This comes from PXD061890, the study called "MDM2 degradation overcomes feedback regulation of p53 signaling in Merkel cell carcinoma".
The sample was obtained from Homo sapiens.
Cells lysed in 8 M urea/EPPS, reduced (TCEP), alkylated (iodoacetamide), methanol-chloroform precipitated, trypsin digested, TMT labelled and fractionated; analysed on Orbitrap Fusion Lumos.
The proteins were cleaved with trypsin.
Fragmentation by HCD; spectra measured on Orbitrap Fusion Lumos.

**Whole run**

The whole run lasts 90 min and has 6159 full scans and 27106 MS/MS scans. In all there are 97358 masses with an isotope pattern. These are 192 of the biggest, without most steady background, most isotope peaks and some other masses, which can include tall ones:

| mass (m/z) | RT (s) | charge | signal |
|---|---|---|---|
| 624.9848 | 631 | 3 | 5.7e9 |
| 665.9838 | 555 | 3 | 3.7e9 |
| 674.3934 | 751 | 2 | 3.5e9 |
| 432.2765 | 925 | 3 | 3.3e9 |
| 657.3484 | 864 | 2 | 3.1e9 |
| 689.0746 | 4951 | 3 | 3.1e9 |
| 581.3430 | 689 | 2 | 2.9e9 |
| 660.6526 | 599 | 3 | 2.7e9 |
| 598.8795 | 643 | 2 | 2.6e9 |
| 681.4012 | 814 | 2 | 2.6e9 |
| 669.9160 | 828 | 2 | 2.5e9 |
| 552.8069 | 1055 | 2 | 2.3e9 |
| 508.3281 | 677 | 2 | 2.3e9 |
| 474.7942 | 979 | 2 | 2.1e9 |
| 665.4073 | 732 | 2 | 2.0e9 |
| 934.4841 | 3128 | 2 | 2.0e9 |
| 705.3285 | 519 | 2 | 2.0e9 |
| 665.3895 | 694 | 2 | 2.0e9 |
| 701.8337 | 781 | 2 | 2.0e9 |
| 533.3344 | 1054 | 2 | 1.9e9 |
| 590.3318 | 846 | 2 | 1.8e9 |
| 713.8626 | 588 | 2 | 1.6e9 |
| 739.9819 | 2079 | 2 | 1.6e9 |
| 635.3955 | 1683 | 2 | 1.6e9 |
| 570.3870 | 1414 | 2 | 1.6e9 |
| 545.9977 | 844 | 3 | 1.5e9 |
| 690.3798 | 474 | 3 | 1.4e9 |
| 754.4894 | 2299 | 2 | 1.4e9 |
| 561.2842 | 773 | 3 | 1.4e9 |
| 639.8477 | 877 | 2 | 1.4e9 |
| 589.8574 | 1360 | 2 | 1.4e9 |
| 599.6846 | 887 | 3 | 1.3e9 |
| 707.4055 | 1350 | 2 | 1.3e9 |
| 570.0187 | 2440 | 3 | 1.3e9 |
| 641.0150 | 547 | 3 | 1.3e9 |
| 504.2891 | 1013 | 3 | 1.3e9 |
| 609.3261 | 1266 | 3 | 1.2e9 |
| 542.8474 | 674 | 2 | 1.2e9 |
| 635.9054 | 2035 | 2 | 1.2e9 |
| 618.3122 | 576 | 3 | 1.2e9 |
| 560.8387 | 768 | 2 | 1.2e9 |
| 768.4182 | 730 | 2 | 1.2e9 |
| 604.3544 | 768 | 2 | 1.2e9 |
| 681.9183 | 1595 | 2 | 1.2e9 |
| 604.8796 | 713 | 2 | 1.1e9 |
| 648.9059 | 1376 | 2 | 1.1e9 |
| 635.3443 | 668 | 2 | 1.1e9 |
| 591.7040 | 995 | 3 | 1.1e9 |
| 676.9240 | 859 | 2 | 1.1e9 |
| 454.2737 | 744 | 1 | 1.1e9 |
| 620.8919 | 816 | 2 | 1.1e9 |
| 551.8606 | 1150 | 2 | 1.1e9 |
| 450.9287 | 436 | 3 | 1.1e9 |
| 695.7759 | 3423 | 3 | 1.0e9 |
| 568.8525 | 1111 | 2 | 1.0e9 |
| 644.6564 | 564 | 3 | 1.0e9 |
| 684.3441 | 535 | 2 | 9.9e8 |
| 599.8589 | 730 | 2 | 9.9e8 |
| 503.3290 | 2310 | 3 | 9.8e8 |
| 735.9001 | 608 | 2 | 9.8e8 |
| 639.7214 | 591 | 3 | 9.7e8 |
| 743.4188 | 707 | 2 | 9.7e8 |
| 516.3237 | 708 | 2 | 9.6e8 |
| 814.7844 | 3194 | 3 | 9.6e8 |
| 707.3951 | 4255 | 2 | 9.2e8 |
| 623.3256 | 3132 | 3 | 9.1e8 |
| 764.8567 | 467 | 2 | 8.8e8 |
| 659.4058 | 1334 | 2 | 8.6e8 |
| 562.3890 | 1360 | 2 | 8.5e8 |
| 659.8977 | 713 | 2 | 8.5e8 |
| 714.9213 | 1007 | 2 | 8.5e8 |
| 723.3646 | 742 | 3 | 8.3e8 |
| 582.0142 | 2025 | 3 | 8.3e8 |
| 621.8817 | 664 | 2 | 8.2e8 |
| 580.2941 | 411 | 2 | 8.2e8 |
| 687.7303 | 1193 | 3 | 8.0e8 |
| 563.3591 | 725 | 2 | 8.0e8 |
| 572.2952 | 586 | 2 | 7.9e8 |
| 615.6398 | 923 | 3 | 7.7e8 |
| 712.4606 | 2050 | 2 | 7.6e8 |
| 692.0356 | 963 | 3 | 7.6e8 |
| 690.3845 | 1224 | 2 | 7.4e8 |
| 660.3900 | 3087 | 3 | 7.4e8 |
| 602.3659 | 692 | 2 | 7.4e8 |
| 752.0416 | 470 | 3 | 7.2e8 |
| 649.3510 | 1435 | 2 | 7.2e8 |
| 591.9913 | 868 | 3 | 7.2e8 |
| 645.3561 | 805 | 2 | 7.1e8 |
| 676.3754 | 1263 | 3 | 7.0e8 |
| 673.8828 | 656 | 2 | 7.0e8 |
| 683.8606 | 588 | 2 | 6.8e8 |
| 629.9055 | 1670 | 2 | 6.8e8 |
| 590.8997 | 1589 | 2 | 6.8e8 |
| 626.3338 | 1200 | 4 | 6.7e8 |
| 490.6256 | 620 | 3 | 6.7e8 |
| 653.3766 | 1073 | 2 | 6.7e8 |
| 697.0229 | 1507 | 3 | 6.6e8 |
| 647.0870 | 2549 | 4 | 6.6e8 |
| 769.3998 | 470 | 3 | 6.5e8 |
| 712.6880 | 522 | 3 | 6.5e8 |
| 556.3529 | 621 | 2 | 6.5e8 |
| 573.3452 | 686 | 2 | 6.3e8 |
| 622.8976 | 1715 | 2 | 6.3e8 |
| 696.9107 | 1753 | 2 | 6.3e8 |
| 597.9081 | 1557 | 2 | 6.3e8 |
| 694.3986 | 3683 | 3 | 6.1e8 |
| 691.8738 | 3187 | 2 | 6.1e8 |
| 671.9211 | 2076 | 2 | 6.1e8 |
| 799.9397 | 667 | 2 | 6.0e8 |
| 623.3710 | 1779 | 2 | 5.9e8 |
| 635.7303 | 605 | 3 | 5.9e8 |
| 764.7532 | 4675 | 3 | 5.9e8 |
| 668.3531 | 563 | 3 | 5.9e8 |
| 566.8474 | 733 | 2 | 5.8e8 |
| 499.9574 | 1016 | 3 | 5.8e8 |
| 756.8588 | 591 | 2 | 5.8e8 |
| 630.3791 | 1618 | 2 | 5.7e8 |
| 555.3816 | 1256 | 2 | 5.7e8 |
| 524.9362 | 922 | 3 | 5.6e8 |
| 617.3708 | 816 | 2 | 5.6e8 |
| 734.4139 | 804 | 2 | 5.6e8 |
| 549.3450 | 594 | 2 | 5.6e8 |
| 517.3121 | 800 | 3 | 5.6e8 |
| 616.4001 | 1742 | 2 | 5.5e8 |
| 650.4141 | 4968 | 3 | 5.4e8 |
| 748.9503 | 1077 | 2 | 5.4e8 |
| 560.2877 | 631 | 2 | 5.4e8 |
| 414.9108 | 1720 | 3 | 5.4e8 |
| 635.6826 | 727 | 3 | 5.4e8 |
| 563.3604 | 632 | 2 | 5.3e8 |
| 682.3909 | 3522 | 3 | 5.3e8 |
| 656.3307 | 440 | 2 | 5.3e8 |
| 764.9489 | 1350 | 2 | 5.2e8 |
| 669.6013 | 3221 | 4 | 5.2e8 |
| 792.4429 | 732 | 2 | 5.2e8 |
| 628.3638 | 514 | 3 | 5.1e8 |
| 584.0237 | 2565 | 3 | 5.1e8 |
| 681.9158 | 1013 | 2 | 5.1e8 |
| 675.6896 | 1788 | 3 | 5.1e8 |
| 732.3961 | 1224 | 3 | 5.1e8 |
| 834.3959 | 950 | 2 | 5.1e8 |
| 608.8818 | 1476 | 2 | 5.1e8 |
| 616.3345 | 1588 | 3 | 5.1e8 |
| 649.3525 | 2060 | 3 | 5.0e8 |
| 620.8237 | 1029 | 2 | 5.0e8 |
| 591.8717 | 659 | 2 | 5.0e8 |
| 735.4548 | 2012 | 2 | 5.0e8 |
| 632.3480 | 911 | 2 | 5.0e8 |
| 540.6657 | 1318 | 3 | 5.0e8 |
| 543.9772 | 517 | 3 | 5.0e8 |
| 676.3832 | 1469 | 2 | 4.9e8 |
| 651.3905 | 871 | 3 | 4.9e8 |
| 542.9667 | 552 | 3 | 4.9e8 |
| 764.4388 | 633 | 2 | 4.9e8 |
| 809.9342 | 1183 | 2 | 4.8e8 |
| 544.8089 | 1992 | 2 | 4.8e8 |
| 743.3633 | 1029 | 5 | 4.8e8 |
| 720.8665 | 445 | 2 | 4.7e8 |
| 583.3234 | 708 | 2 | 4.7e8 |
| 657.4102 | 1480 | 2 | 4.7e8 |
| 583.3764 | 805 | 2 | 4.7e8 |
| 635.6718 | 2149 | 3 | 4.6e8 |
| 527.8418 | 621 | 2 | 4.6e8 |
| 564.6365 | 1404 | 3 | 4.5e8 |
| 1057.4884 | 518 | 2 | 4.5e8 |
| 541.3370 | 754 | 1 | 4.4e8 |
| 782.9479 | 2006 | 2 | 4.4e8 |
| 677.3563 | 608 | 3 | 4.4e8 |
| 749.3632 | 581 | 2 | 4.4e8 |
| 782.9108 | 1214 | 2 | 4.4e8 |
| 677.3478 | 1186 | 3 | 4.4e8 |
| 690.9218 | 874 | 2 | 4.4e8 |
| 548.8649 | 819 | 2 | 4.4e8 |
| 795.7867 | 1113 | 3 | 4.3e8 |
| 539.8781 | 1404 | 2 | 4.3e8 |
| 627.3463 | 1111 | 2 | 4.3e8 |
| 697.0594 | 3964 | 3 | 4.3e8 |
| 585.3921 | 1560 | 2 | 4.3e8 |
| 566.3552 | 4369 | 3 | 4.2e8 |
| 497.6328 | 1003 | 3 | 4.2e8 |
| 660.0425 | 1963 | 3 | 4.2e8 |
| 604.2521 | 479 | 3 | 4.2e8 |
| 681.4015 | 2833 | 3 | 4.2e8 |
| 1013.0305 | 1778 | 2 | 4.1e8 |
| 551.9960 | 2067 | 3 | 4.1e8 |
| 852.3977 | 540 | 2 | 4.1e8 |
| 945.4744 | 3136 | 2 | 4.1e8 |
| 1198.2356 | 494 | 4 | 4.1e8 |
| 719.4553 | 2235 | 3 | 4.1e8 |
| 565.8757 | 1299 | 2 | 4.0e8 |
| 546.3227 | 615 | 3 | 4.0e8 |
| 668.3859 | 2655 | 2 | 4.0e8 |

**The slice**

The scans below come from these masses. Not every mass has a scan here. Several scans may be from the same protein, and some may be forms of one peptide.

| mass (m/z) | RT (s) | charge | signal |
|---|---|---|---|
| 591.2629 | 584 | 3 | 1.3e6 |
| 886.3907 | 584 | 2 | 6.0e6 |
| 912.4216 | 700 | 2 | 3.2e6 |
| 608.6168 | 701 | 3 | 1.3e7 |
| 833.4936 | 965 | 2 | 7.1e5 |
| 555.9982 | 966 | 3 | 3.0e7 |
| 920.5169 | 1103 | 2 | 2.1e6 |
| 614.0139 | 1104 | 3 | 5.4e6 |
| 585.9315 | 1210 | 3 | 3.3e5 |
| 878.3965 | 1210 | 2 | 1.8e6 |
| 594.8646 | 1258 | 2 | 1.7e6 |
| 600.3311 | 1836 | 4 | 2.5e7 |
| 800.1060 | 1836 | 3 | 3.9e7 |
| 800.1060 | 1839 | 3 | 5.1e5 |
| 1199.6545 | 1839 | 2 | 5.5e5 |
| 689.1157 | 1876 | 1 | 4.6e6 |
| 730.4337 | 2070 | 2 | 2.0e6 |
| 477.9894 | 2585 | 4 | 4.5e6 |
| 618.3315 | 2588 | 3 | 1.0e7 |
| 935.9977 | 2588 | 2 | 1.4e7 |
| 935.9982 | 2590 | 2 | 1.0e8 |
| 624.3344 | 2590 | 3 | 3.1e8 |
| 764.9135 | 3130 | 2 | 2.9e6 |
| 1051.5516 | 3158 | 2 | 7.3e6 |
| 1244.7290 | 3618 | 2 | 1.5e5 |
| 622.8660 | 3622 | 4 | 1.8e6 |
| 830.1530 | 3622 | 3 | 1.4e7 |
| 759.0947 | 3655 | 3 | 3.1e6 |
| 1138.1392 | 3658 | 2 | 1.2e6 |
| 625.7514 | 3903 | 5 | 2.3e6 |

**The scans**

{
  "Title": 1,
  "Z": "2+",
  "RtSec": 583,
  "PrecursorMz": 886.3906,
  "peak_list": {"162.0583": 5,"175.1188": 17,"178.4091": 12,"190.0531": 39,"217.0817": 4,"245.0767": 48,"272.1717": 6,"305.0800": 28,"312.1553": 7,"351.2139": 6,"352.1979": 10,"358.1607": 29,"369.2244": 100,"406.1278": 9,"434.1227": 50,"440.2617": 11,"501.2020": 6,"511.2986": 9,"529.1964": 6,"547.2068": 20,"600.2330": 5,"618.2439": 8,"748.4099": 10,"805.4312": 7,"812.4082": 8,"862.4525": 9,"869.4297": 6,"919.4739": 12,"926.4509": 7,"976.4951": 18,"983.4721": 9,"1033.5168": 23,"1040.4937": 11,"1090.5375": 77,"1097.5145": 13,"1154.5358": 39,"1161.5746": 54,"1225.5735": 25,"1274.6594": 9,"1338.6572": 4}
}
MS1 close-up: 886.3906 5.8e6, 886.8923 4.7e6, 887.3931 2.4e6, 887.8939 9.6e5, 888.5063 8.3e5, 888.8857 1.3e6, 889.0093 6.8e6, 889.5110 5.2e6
Sequences that fit:
1. (ac)-M(ox)DELAGGGGGGPGM(ox)AAPPR - very high
Fragment ions:
| m/z | ion |
|---|---|
| 162.0583 | a1 |
| 175.1188 | y1 |
| 190.0531 | b1 |
| 217.0817 | internal DE-CO |
| 245.0767 | internal DE |
| 272.1717 | y2 |
| 305.0800 | b2 |
| 351.2139 | y3-H2O |
| 352.1979 | y3-NH3 |
| 358.1607 | internal DEL |
| 369.2244 | y3 |
| 406.1278 | a3 |
| 434.1227 | b3 |
| 440.2617 | y4 |
| 511.2986 | y5 |
| 529.1964 | b4-H2O |
| 547.2068 | b4 |
| 600.2330 | b5-H2O |
| 618.2439 | b5 |
| 748.4099 | y8-CH4SO |
| 805.4312 | y9-CH4SO |
| 812.4082 | y8 |
| 862.4525 | y10-CH4SO |
| 869.4297 | y9 |
| 919.4739 | y11-CH4SO |
| 926.4509 | y10 |
| 976.4951 | y12-CH4SO |
| 983.4721 | y11 |
| 1033.5168 | y13-CH4SO |
| 1040.4937 | y12 |
| 1090.5375 | y14-CH4SO |
| 1097.5145 | y13 |
| 1154.5358 | y14 |
| 1161.5746 | y15-CH4SO |
| 1225.5735 | y15 |
| 1274.6594 | y16-CH4SO |
| 1338.6572 | y16 |

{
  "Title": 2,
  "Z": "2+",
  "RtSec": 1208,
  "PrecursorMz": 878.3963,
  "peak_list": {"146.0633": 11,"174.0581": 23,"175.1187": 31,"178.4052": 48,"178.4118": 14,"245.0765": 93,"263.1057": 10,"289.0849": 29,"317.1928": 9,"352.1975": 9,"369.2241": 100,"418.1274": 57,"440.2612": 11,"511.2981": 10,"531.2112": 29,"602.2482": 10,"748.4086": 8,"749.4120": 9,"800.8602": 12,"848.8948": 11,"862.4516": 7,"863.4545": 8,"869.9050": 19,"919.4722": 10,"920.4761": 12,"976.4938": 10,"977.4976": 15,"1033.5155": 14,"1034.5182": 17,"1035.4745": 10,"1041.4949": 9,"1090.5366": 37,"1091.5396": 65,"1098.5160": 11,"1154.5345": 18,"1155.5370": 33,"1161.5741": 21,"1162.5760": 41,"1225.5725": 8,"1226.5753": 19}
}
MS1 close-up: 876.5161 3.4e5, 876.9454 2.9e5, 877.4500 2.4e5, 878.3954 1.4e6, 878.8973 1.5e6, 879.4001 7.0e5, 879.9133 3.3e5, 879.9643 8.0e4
Relative to scan 1, this peptide measures about 15.99 Da lighter. The peaks in common include that scan's y1, y3, y4, y5, y14 and y15. Moved by the same mass: that scan's b1 to 174.0581, b2 to 289.0849, b3 to 418.1274, b4 to 531.2112, b5 to 602.2482.
Sequences that fit:
1. (ac)-MDELAGGGGGGPGM(ox)AAPPR - very high
Fragment ions:
| m/z | ion |
|---|---|
| 146.0633 | a1 |
| 174.0581 | b1 |
| 175.1187 | y1 |
| 289.0849 | b2 |
| 352.1975 | y3-NH3 |
| 369.2241 | y3 |
| 418.1274 | b3 |
| 440.2612 | y4 |
| 511.2981 | y5 |
| 531.2112 | b4 |
| 602.2482 | b5 |
| 748.4086 | y8-CH4SO |
| 862.4516 | y10-CH4SO |
| 863.4545 | y10-CH4SO isotope |
| 919.4722 | y11-CH4SO |
| 976.4938 | y12-CH4SO |
| 1033.5155 | y13-CH4SO |
| 1034.5182 | y13-CH4SO isotope |
| 1090.5366 | y14-CH4SO |
| 1154.5345 | y14 |
| 1161.5741 | y15-CH4SO |
| 1225.5725 | y15 |

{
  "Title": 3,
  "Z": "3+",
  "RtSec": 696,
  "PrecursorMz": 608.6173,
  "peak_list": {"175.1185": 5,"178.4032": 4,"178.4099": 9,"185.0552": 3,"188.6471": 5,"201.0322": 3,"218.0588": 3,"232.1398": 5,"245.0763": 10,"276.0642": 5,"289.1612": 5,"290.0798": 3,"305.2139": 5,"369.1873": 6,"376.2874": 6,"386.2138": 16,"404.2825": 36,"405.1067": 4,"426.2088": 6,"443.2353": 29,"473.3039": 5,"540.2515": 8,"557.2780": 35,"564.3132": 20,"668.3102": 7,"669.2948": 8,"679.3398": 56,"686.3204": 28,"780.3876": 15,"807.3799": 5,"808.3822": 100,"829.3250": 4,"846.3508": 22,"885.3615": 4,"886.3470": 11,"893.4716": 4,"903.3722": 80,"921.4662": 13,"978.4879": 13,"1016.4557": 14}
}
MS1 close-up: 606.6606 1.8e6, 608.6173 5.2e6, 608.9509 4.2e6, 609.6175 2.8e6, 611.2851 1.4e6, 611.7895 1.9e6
Sequences that fit:
1. (tmtpro)-VC(cam)DELGC(cam)ENGPGGR - very high
Fragment ions:
| m/z | ion |
|---|---|
| 175.1185 | y1 |
| 218.0588 | internal GC(cam) |
| 232.1398 | y2 |
| 245.0763 | internal DE |
| 276.0642 | internal C(cam)D |
| 289.1612 | y3 |
| 290.0798 | internal C(cam)E |
| 305.2139 | tag ion |
| 369.1873 | y4-NH3 |
| 376.2874 | a1 |
| 386.2138 | y4 |
| 404.2825 | b1 |
| 405.1067 | internal C(cam)DE |
| 426.2088 | y5-NH3 |
| 443.2353 | y5 |
| 540.2515 | y6-NH3 |
| 557.2780 | y6 |
| 564.3132 | b2 |
| 668.3102 | y7-H2O |
| 669.2948 | y7-NH3 |
| 679.3398 | b3 |
| 686.3204 | y7 |
| 780.3876 | a4 |
| 808.3822 | b4 |
| 829.3250 | y8-NH3 |
| 846.3508 | y8 |
| 885.3615 | y9-H2O |
| 886.3470 | y9-NH3 |
| 893.4716 | a5 |
| 903.3722 | y9 |
| 921.4662 | b5 |
| 978.4879 | b6 |
| 1016.4557 | y10 |

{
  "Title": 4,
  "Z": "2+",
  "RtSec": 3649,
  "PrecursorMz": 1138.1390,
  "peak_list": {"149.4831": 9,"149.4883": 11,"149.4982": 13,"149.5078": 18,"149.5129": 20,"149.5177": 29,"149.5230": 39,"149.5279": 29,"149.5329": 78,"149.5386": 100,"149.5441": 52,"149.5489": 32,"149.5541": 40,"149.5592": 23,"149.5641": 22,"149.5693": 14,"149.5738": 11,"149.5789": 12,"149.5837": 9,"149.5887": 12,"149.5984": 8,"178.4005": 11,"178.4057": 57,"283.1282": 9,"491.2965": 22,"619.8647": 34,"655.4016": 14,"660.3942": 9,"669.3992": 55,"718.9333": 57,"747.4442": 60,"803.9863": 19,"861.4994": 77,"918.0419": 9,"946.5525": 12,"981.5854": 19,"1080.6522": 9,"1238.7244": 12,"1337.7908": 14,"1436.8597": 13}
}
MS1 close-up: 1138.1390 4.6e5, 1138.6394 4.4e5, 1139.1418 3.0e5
Sequences that fit:
1. (tmtpro)-K(tmtpro)EDVGTVVGIDLGTTY - very high
Fragment ions:
| m/z | ion |
|---|---|
| 283.1282 | y2 |
| 718.9333 | b8++ |
| 747.4442 | b9++ |
| 803.9863 | b10++ |
| 861.4994 | b11++ |
| 918.0419 | b12++ |
| 946.5525 | b13++ |
| 981.5854 | b3 |
| 1080.6522 | b4 |
| 1238.7244 | b6 |
| 1337.7908 | b7 |
| 1436.8597 | b8 |

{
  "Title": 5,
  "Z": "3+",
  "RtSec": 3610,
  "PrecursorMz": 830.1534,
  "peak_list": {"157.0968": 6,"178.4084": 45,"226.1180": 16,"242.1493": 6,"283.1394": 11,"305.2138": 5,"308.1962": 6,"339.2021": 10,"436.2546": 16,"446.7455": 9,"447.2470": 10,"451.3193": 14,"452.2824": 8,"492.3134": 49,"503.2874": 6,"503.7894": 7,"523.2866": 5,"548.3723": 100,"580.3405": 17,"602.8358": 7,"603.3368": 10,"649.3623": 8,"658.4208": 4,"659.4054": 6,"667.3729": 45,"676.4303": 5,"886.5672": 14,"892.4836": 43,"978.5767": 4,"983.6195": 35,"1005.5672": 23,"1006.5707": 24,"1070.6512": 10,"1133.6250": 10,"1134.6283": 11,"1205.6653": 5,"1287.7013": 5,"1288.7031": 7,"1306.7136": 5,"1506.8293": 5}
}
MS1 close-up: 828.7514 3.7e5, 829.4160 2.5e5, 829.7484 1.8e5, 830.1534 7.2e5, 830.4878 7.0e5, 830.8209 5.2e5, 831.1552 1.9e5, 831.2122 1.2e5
Sequences that fit:
1. (tmtpro)-FQSPQIQATISPPLQPK(tmtpro) - very high
Fragment ions:
| m/z | ion |
|---|---|
| 226.1180 | internal PQ |
| 242.1493 | internal QI |
| 305.2138 | tag ion |
| 308.1962 | internal PPL |
| 339.2021 | internal PQI |
| 436.2546 | internal PPLQ |
| 451.3193 | y1 |
| 452.2824 | b1 |
| 492.3134 | y6++ |
| 548.3723 | y2 |
| 580.3405 | b2 |
| 649.3623 | b3-H2O |
| 658.4208 | y3-H2O |
| 659.4054 | y3-NH3 |
| 667.3729 | b3 |
| 676.4303 | y3 |
| 886.5672 | y5 |
| 892.4836 | b5 |
| 983.6195 | y6 |
| 1005.5672 | b6 |
| 1006.5707 | b6 isotope |
| 1070.6512 | y7 |
| 1133.6250 | b7 |
| 1134.6283 | b7 isotope |
| 1287.7013 | b9-H2O |
| 1288.7031 | b9-H2O isotope |

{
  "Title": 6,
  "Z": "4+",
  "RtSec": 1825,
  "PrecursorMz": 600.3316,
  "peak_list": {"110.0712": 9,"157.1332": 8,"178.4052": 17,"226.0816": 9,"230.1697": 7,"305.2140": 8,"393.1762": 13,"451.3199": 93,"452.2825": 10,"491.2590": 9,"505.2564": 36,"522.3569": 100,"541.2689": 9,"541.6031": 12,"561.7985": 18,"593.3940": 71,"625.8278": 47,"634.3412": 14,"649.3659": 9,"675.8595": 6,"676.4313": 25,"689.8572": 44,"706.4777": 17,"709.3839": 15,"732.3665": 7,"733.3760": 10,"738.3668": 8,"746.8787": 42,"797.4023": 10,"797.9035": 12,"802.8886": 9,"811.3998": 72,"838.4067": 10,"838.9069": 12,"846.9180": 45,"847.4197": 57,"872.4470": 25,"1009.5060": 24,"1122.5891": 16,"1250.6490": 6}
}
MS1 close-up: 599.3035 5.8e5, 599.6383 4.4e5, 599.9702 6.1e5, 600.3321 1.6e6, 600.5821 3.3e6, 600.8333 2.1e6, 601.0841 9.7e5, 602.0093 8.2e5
Sequences that fit:
1. (tmtpro)-FQEYHIQQNEALAAK(tmtpro) - very high
Fragment ions:
| m/z | ion |
|---|---|
| 110.0712 | immonium H |
| 305.2140 | tag ion |
| 451.3199 | y1 |
| 452.2825 | b1 |
| 505.2564 | b5++ |
| 522.3569 | y2 |
| 561.7985 | b6++ |
| 593.3940 | y3 |
| 625.8278 | b7++ |
| 689.8572 | b8++ |
| 706.4777 | y4 |
| 709.3839 | b3 |
| 738.3668 | b9-NH3++ |
| 746.8787 | b9++ |
| 802.8886 | b10-NH3++ |
| 811.3998 | b10++ |
| 838.4067 | b11-NH3++ |
| 838.9069 | b11-NH3++ isotope |
| 846.9180 | b11++ |
| 847.4197 | b11++ isotope |
| 872.4470 | b4 |
| 1009.5060 | b5 |
| 1122.5891 | b6 |
| 1250.6490 | b7 |

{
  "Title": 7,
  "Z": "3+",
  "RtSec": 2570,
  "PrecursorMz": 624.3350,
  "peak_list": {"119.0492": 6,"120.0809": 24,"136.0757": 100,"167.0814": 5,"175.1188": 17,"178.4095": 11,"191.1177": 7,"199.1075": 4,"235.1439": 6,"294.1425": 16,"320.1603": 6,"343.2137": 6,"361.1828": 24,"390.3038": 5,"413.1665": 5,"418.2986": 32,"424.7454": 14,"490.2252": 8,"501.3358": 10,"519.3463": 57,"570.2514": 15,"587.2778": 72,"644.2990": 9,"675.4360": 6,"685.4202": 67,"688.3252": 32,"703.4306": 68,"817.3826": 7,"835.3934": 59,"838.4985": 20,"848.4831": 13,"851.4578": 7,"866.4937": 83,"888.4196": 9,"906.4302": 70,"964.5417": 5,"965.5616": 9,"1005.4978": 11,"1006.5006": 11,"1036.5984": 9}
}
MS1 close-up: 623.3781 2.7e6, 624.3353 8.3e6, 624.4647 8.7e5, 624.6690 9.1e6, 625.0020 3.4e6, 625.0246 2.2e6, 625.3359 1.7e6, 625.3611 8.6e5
Sequences that fit:
1. (tmtpro)-ITPSYVAFTPEGER - very high
Fragment ions:
| m/z | ion |
|---|---|
| 120.0809 | immonium F |
| 136.0757 | immonium Y |
| 175.1188 | y1 |
| 199.1075 | internal TP |
| 294.1425 | y5++ |
| 320.1603 | internal AFT |
| 361.1828 | y3 |
| 390.3038 | a1 |
| 413.1665 | internal PEGE |
| 418.2986 | b1 |
| 490.2252 | y4 |
| 501.3358 | b2-H2O |
| 519.3463 | b2 |
| 570.2514 | y5-NH3 |
| 587.2778 | y5 |
| 675.4360 | a4 |
| 685.4202 | b4-H2O |
| 688.3252 | y6 |
| 703.4306 | b4 |
| 817.3826 | y7-H2O |
| 835.3934 | y7 |
| 838.4985 | a5 |
| 848.4831 | b5-H2O |
| 866.4937 | b5 |
| 888.4196 | y8-H2O |
| 906.4302 | y8 |
| 965.5616 | b6 |
| 1005.4978 | y9 |
| 1006.5006 | y9 isotope |
| 1036.5984 | b7 |

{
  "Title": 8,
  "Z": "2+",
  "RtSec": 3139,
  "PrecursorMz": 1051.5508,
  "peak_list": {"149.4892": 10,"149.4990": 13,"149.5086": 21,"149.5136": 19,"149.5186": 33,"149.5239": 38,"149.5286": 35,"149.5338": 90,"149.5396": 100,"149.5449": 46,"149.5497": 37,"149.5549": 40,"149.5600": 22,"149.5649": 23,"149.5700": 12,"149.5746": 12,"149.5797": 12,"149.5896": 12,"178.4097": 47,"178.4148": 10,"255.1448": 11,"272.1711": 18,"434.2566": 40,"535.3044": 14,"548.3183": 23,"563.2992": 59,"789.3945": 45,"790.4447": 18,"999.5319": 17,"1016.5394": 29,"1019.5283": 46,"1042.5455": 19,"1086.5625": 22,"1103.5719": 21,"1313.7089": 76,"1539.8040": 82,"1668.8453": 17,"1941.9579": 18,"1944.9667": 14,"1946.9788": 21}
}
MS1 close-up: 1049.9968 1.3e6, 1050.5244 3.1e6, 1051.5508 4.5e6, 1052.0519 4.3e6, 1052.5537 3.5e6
Sequences that fit:
1. (tmtpro)-EEPEPLSPELEYIPR - very high
Fragment ions:
| m/z | ion |
|---|---|
| 255.1448 | y2-NH3 |
| 272.1711 | y2 |
| 434.2566 | b1 |
| 535.3044 | a2 |
| 548.3183 | y4 |
| 563.2992 | b2 |
| 789.3945 | b4 |
| 790.4447 | y6 |
| 999.5319 | b6 |
| 1016.5394 | y8 |
| 1042.5455 | prec-H2O++ |
| 1086.5625 | b7 |
| 1103.5719 | y9 |
| 1313.7089 | y11 |
| 1539.8040 | y13 |
| 1668.8453 | y14 |

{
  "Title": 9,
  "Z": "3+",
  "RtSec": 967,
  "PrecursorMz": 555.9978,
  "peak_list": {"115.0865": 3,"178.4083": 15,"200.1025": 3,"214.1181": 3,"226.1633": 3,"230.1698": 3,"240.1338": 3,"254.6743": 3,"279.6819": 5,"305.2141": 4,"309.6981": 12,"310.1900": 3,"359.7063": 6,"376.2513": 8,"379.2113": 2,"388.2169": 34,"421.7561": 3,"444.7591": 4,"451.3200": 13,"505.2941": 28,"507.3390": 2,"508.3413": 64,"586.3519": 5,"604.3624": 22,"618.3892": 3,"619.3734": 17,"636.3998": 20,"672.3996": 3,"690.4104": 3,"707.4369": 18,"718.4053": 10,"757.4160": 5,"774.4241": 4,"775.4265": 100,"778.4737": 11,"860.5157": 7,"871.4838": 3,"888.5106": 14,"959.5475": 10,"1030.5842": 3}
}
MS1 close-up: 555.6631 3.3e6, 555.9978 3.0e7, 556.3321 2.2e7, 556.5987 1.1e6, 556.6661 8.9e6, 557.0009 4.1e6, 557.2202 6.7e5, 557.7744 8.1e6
Sequences that fit:
1. (tmtpro)-AEVNGLAAQGK(tmtpro) - very high
Fragment ions:
| m/z | ion |
|---|---|
| 200.1025 | internal AQ |
| 214.1181 | internal VN |
| 226.1633 | y1++ |
| 254.6743 | y2++ |
| 305.2141 | tag ion |
| 310.1900 | y3-NH3++ |
| 376.2513 | b1 |
| 451.3200 | y1 |
| 505.2941 | b2 |
| 508.3413 | y2 |
| 586.3519 | b3-H2O |
| 604.3624 | b3 |
| 618.3892 | y3-H2O |
| 619.3734 | y3-NH3 |
| 636.3998 | y3 |
| 690.4104 | y4-NH3 |
| 707.4369 | y4 |
| 718.4053 | b4 |
| 757.4160 | b5-H2O |
| 775.4265 | b5 |
| 778.4737 | y5 |
| 860.5157 | a6 |
| 871.4838 | b6-NH3 |
| 888.5106 | b6 |
| 959.5475 | b7 |
| 1030.5842 | b8 |

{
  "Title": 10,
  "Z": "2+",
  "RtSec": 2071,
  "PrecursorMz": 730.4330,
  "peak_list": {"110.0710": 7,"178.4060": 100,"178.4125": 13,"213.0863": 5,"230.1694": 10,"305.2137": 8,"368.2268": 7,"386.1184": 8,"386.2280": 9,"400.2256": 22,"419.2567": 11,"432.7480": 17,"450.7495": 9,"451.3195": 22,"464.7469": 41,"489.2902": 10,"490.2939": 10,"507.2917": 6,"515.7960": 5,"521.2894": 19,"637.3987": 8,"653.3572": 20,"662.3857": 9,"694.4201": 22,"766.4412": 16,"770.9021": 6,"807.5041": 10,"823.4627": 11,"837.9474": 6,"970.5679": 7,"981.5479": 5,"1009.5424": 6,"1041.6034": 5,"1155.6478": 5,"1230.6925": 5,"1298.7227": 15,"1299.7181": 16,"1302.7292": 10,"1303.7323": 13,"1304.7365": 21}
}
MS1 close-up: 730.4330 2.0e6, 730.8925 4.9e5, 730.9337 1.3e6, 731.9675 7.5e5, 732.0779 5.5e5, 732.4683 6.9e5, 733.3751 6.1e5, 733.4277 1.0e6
Sequences that fit:
1. (tmtpro)-NAYLGWK(tmtpro) - very high
Fragment ions:
| m/z | ion |
|---|---|
| 305.2137 | tag ion |
| 419.2567 | b1 |
| 451.3195 | y1 |
| 490.2939 | b2 |
| 637.3987 | y2 |
| 653.3572 | b3 |
| 694.4201 | y3 |
| 766.4412 | b4 |
| 807.5041 | y4 |
| 823.4627 | b5 |
| 970.5679 | y5 |
| 981.5479 | a6 |
| 1009.5424 | b6 |
| 1041.6034 | y6 |

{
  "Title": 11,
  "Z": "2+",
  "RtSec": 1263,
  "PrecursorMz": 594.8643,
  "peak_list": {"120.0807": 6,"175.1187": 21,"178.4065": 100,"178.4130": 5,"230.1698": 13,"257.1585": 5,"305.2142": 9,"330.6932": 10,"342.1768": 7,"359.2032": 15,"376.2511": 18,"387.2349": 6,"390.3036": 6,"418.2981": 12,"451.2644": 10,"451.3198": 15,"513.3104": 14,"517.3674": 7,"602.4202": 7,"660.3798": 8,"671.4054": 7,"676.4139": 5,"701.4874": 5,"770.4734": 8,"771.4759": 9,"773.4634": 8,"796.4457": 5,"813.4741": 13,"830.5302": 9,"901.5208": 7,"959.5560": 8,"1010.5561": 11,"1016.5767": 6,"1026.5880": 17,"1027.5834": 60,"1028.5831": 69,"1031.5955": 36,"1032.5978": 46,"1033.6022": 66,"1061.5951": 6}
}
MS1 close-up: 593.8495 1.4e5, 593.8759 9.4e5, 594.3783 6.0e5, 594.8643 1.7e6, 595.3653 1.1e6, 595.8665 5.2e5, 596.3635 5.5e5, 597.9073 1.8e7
Sequences that fit:
1. (tmtpro)-AHFLQLR - very high
Fragment ions:
| m/z | ion |
|---|---|
| 120.0807 | immonium F |
| 175.1187 | y1 |
| 305.2142 | tag ion |
| 376.2511 | b1 |
| 387.2349 | b4++ |
| 451.2644 | b5++ |
| 513.3104 | b2 |
| 660.3798 | b3 |
| 676.4139 | y5 |
| 773.4634 | b4 |
| 796.4457 | y6-NH3 |
| 813.4741 | y6 |
| 901.5208 | b5 |

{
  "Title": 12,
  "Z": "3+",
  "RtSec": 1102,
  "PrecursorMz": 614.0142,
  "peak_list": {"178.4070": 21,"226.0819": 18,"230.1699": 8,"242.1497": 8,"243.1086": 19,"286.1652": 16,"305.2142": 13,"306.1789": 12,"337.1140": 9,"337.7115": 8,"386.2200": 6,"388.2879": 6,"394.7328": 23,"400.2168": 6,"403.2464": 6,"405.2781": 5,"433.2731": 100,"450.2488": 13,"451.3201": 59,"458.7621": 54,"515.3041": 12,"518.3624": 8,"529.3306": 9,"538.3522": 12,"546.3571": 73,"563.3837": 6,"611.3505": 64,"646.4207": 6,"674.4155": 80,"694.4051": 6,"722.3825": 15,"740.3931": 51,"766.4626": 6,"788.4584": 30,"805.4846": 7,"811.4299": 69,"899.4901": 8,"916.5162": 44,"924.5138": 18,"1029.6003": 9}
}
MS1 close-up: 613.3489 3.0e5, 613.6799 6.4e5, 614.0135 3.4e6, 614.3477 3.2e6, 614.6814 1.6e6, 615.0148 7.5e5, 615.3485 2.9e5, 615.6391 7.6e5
Sequences that fit:
1. (tmtpro)-QLQNQLAEC(cam)K(tmtpro) - very high
Fragment ions:
| m/z | ion |
|---|---|
| 242.1497 | internal LQ |
| 243.1086 | internal QN |
| 305.2142 | tag ion |
| 306.1789 | y2++ |
| 405.2781 | a1 |
| 433.2731 | b1 |
| 451.3201 | y1 |
| 518.3624 | a2 |
| 529.3306 | b2-NH3 |
| 546.3571 | b2 |
| 611.3505 | y2 |
| 646.4207 | a3 |
| 674.4155 | b3 |
| 722.3825 | y3-H2O |
| 740.3931 | y3 |
| 788.4584 | b4 |
| 811.4299 | y4 |
| 899.4901 | b5-NH3 |
| 916.5162 | b5 |
| 924.5138 | y5 |
| 1029.6003 | b6 |

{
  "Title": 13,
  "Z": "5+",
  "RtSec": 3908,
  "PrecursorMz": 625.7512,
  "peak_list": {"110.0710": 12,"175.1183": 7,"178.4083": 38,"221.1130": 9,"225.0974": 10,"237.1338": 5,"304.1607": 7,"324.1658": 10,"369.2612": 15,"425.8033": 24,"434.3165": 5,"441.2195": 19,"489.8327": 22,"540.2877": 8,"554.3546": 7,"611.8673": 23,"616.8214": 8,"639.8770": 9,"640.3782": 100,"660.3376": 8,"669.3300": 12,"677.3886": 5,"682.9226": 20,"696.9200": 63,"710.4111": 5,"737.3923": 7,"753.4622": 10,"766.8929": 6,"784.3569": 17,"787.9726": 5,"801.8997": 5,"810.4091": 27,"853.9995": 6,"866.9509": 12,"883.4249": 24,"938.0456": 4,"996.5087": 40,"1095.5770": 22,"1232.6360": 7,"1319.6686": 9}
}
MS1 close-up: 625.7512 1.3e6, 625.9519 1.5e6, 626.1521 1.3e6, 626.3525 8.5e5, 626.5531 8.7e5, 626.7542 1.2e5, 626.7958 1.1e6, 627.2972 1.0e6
Sequences that fit:
1. (tmtpro)-K(tmtpro)LQEDGLLSNVSHVIVDEVHER - very high
Fragment ions:
| m/z | ion |
|---|---|
| 110.0710 | immonium H |
| 175.1183 | y1 |
| 221.1130 | y3++ |
| 225.0974 | internal SH |
| 237.1338 | internal HV |
| 304.1607 | y2 |
| 324.1658 | internal VSH |
| 369.2612 | b1++ |
| 425.8033 | b2++ |
| 441.2195 | y3 |
| 489.8327 | b3++ |
| 540.2877 | y4 |
| 554.3546 | b4++ |
| 611.8673 | b5++ |
| 616.8214 | y10++ |
| 640.3782 | b6++ |
| 660.3376 | y11++ |
| 669.3300 | y5 |
| 677.3886 | b13+++ |
| 696.9200 | b7++ |
| 710.4111 | b14+++ |
| 753.4622 | b8++ |
| 766.8929 | y13++ |
| 784.3569 | y6 |
| 787.9726 | b9-H2O++ |
| 801.8997 | y14-NH3++ |
| 810.4091 | y14++ |
| 853.9995 | b10++ |
| 866.9509 | y15++ |
| 883.4249 | y7 |
| 938.0456 | b12-H2O++ |
| 996.5087 | y8 |
| 1095.5770 | y9 |
| 1232.6360 | y10 |
| 1319.6686 | y11 |

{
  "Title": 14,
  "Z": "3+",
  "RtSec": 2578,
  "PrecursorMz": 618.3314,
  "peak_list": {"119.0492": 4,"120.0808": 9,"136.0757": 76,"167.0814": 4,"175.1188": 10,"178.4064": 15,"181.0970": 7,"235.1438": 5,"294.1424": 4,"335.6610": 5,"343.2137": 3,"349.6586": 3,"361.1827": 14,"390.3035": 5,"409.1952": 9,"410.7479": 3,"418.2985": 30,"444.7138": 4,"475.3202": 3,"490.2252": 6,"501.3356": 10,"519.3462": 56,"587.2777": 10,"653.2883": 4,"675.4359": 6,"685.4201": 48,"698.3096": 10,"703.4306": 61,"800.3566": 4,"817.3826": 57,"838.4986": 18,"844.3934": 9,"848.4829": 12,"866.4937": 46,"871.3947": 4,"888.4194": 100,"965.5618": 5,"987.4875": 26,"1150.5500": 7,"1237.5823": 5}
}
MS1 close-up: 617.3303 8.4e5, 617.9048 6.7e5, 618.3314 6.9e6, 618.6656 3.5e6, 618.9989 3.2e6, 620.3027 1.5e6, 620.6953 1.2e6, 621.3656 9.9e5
Against scan 7, the neutral mass is about 18.01 Da lighter. Recurring here: scan 7's b4, b5, b6, y1, y3, y4, y5 and y5++. Shifted by that mass: that scan's y7 to 817.3826, y8 to 888.4194, y9 to 987.4875.
Sequences that fit:
1. (tmtpro)-ITPSYVAFT(-h2o)PEGER - high
Fragment ions:
| m/z | ion |
|---|---|
| 120.0808 | immonium F |
| 136.0757 | immonium Y |
| 175.1188 | y1 |
| 181.0970 | y3++ |
| 294.1424 | y5++ |
| 335.6610 | y6++ |
| 361.1827 | y3 |
| 390.3035 | a1 |
| 409.1952 | y7++ |
| 418.2985 | b1 |
| 444.7138 | y8++ |
| 490.2252 | y4 |
| 501.3356 | b2-H2O |
| 519.3462 | b2 |
| 587.2777 | y5 |
| 653.2883 | y6-NH3 |
| 675.4359 | a4 |
| 685.4201 | b4-H2O |
| 703.4306 | b4 |
| 800.3566 | y7-NH3 |
| 817.3826 | y7 |
| 838.4986 | a5 |
| 848.4829 | b5-H2O |
| 866.4937 | b5 |
| 871.3947 | y8-NH3 |
| 888.4194 | y8 |
| 965.5618 | b6 |
| 987.4875 | y9 |
| 1150.5500 | y10 |
| 1237.5823 | y11 |

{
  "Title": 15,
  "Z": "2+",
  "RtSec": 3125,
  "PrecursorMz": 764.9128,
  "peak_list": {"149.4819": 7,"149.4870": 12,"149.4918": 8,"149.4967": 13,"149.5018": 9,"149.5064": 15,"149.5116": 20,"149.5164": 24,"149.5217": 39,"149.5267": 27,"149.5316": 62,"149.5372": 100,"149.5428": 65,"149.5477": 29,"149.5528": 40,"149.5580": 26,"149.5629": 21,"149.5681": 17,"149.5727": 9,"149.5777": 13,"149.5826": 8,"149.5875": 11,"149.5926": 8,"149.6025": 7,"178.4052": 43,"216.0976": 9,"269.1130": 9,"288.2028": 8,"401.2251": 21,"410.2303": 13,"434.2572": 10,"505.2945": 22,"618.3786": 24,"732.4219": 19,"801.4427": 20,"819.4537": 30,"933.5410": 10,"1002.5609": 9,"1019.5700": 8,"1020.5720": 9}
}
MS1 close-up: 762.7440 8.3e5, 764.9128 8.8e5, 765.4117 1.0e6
Sequences that fit:
1. (tmtpro)-EALNSLSQLSY - very high
Fragment ions:
| m/z | ion |
|---|---|
| 269.1130 | y2 |
| 434.2572 | b1 |
| 505.2945 | b2 |
| 618.3786 | b3 |
| 732.4219 | b4 |
| 801.4427 | b5-H2O |
| 819.4537 | b5 |
| 1019.5700 | b7 |
| 1020.5720 | b7 isotope |

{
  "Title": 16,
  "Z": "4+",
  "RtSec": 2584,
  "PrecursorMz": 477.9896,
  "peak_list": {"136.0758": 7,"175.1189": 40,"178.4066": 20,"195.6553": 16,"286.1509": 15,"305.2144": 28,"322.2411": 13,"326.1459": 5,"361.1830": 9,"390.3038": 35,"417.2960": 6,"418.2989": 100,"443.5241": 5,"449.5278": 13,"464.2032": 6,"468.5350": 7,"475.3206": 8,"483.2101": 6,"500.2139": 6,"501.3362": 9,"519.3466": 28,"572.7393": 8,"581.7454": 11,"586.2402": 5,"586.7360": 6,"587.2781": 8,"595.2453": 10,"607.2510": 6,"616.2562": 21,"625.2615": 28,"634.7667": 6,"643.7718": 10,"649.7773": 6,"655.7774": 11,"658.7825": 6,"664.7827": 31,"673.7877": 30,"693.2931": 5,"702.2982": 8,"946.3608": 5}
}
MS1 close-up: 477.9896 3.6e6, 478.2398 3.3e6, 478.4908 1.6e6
Sequences that fit:
1. (tmtpro)-ITPSYVAFTPEGER + a calcium ion in place of two protons (+37.947 Da) (site open) - very low
Fragment ions:
| m/z | ion |
|---|---|
| 136.0758 | immonium Y |
| 175.1189 | y1 |
| 286.1509 | y2-H2O |
| 305.2144 | tag ion |
| 361.1830 | y3 |
| 390.3038 | a1 |
| 418.2989 | b1 |
| 501.3362 | b2-H2O |
| 519.3466 | b2 |
| 595.2453 | y10-NH3++ |

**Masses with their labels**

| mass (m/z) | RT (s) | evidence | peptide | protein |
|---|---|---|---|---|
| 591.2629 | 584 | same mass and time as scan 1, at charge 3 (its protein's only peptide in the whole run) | (ac)-M(ox)DELAGGGGGGPGM(ox)AAPPR | STRN3 (rests on one peptide) |
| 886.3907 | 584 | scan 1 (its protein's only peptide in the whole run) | (ac)-M(ox)DELAGGGGGGPGM(ox)AAPPR | STRN3 (rests on one peptide) |
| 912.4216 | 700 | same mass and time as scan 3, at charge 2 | (tmtpro)-VC(cam)DELGC(cam)ENGPGGR | DHX29 |
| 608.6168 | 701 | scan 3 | (tmtpro)-VC(cam)DELGC(cam)ENGPGGR | DHX29 |
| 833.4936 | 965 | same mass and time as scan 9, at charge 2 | (tmtpro)-AEVNGLAAQGK(tmtpro) | ALDOC |
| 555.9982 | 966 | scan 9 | (tmtpro)-AEVNGLAAQGK(tmtpro) | ALDOC |
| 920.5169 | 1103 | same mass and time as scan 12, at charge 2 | (tmtpro)-QLQNQLAEC(cam)K(tmtpro) | RAI14 |
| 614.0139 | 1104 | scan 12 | (tmtpro)-QLQNQLAEC(cam)K(tmtpro) | RAI14 |
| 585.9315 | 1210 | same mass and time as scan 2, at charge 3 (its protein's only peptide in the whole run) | (ac)-MDELAGGGGGGPGM(ox)AAPPR | STRN3 (rests on one peptide) |
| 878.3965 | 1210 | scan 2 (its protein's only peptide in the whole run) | (ac)-MDELAGGGGGGPGM(ox)AAPPR | STRN3 (rests on one peptide) |
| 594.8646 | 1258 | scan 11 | (tmtpro)-AHFLQLR | RIOX2 |
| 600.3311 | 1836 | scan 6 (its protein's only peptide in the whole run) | (tmtpro)-FQEYHIQQNEALAAK(tmtpro) | TIMM9 (rests on one peptide) |
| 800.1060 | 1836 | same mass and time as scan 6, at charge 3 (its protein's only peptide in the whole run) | (tmtpro)-FQEYHIQQNEALAAK(tmtpro) | TIMM9 (rests on one peptide) |
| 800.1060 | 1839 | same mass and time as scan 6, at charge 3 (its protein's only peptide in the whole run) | (tmtpro)-FQEYHIQQNEALAAK(tmtpro) | TIMM9 (rests on one peptide) |
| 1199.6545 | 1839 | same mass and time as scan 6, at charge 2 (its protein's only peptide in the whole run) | (tmtpro)-FQEYHIQQNEALAAK(tmtpro) | TIMM9 (rests on one peptide) |
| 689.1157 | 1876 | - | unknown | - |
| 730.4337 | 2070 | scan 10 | (tmtpro)-NAYLGWK(tmtpro) | DHX29 |
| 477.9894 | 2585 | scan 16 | (tmtpro)-ITPSYVAFTPEGER with a calcium ion in place of two protons (+37.947 Da); the site is not settled (only a guess) | HSPA5, if the peptide is right |
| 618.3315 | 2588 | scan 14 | (tmtpro)-ITPSYVAFT(-h2o)PEGER | HSPA5 |
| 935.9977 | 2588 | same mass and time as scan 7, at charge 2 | (tmtpro)-ITPSYVAFTPEGER | HSPA5 |
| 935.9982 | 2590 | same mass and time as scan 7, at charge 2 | (tmtpro)-ITPSYVAFTPEGER | HSPA5 |
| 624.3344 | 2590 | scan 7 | (tmtpro)-ITPSYVAFTPEGER | HSPA5 |
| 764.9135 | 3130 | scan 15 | (tmtpro)-EALNSLSQLSY | RAI14 |
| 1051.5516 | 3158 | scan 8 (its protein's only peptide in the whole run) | (tmtpro)-EEPEPLSPELEYIPR | PNKD (rests on one peptide) |
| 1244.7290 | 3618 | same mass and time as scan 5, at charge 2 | (tmtpro)-FQSPQIQATISPPLQPK(tmtpro) | DHX29 |
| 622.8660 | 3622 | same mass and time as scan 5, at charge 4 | (tmtpro)-FQSPQIQATISPPLQPK(tmtpro) | DHX29 |
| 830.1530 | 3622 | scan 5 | (tmtpro)-FQSPQIQATISPPLQPK(tmtpro) | DHX29 |
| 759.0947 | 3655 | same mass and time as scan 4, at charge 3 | (tmtpro)-K(tmtpro)EDVGTVVGIDLGTTY | HSPA5 |
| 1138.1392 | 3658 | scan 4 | (tmtpro)-K(tmtpro)EDVGTVVGIDLGTTY | HSPA5 |
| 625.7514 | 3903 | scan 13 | (tmtpro)-K(tmtpro)LQEDGLLSNVSHVIVDEVHER | DHX29 |

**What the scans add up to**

- Scans 3, 5, 10 and 13: 4 peptides of ATP-dependent RNA helicase DHX29 (DHX29, Q7Z478). These scans cover residues 190-206, 642-655, 686-707 and 1140-1146 of its 1369 residues.
- Scans 4, 7 and 14: 2 peptides of Endoplasmic reticulum chaperone BiP (HSPA5, P11021). These scans cover residues 24-39 and 61-74 of its 654 residues. Scan 16 may belong here too.
- Scans 12 and 15: 2 peptides of Ankycorbin (RAI14, Q9P0K7). These scans cover residues 896-906 and 927-936 of its 980 residues.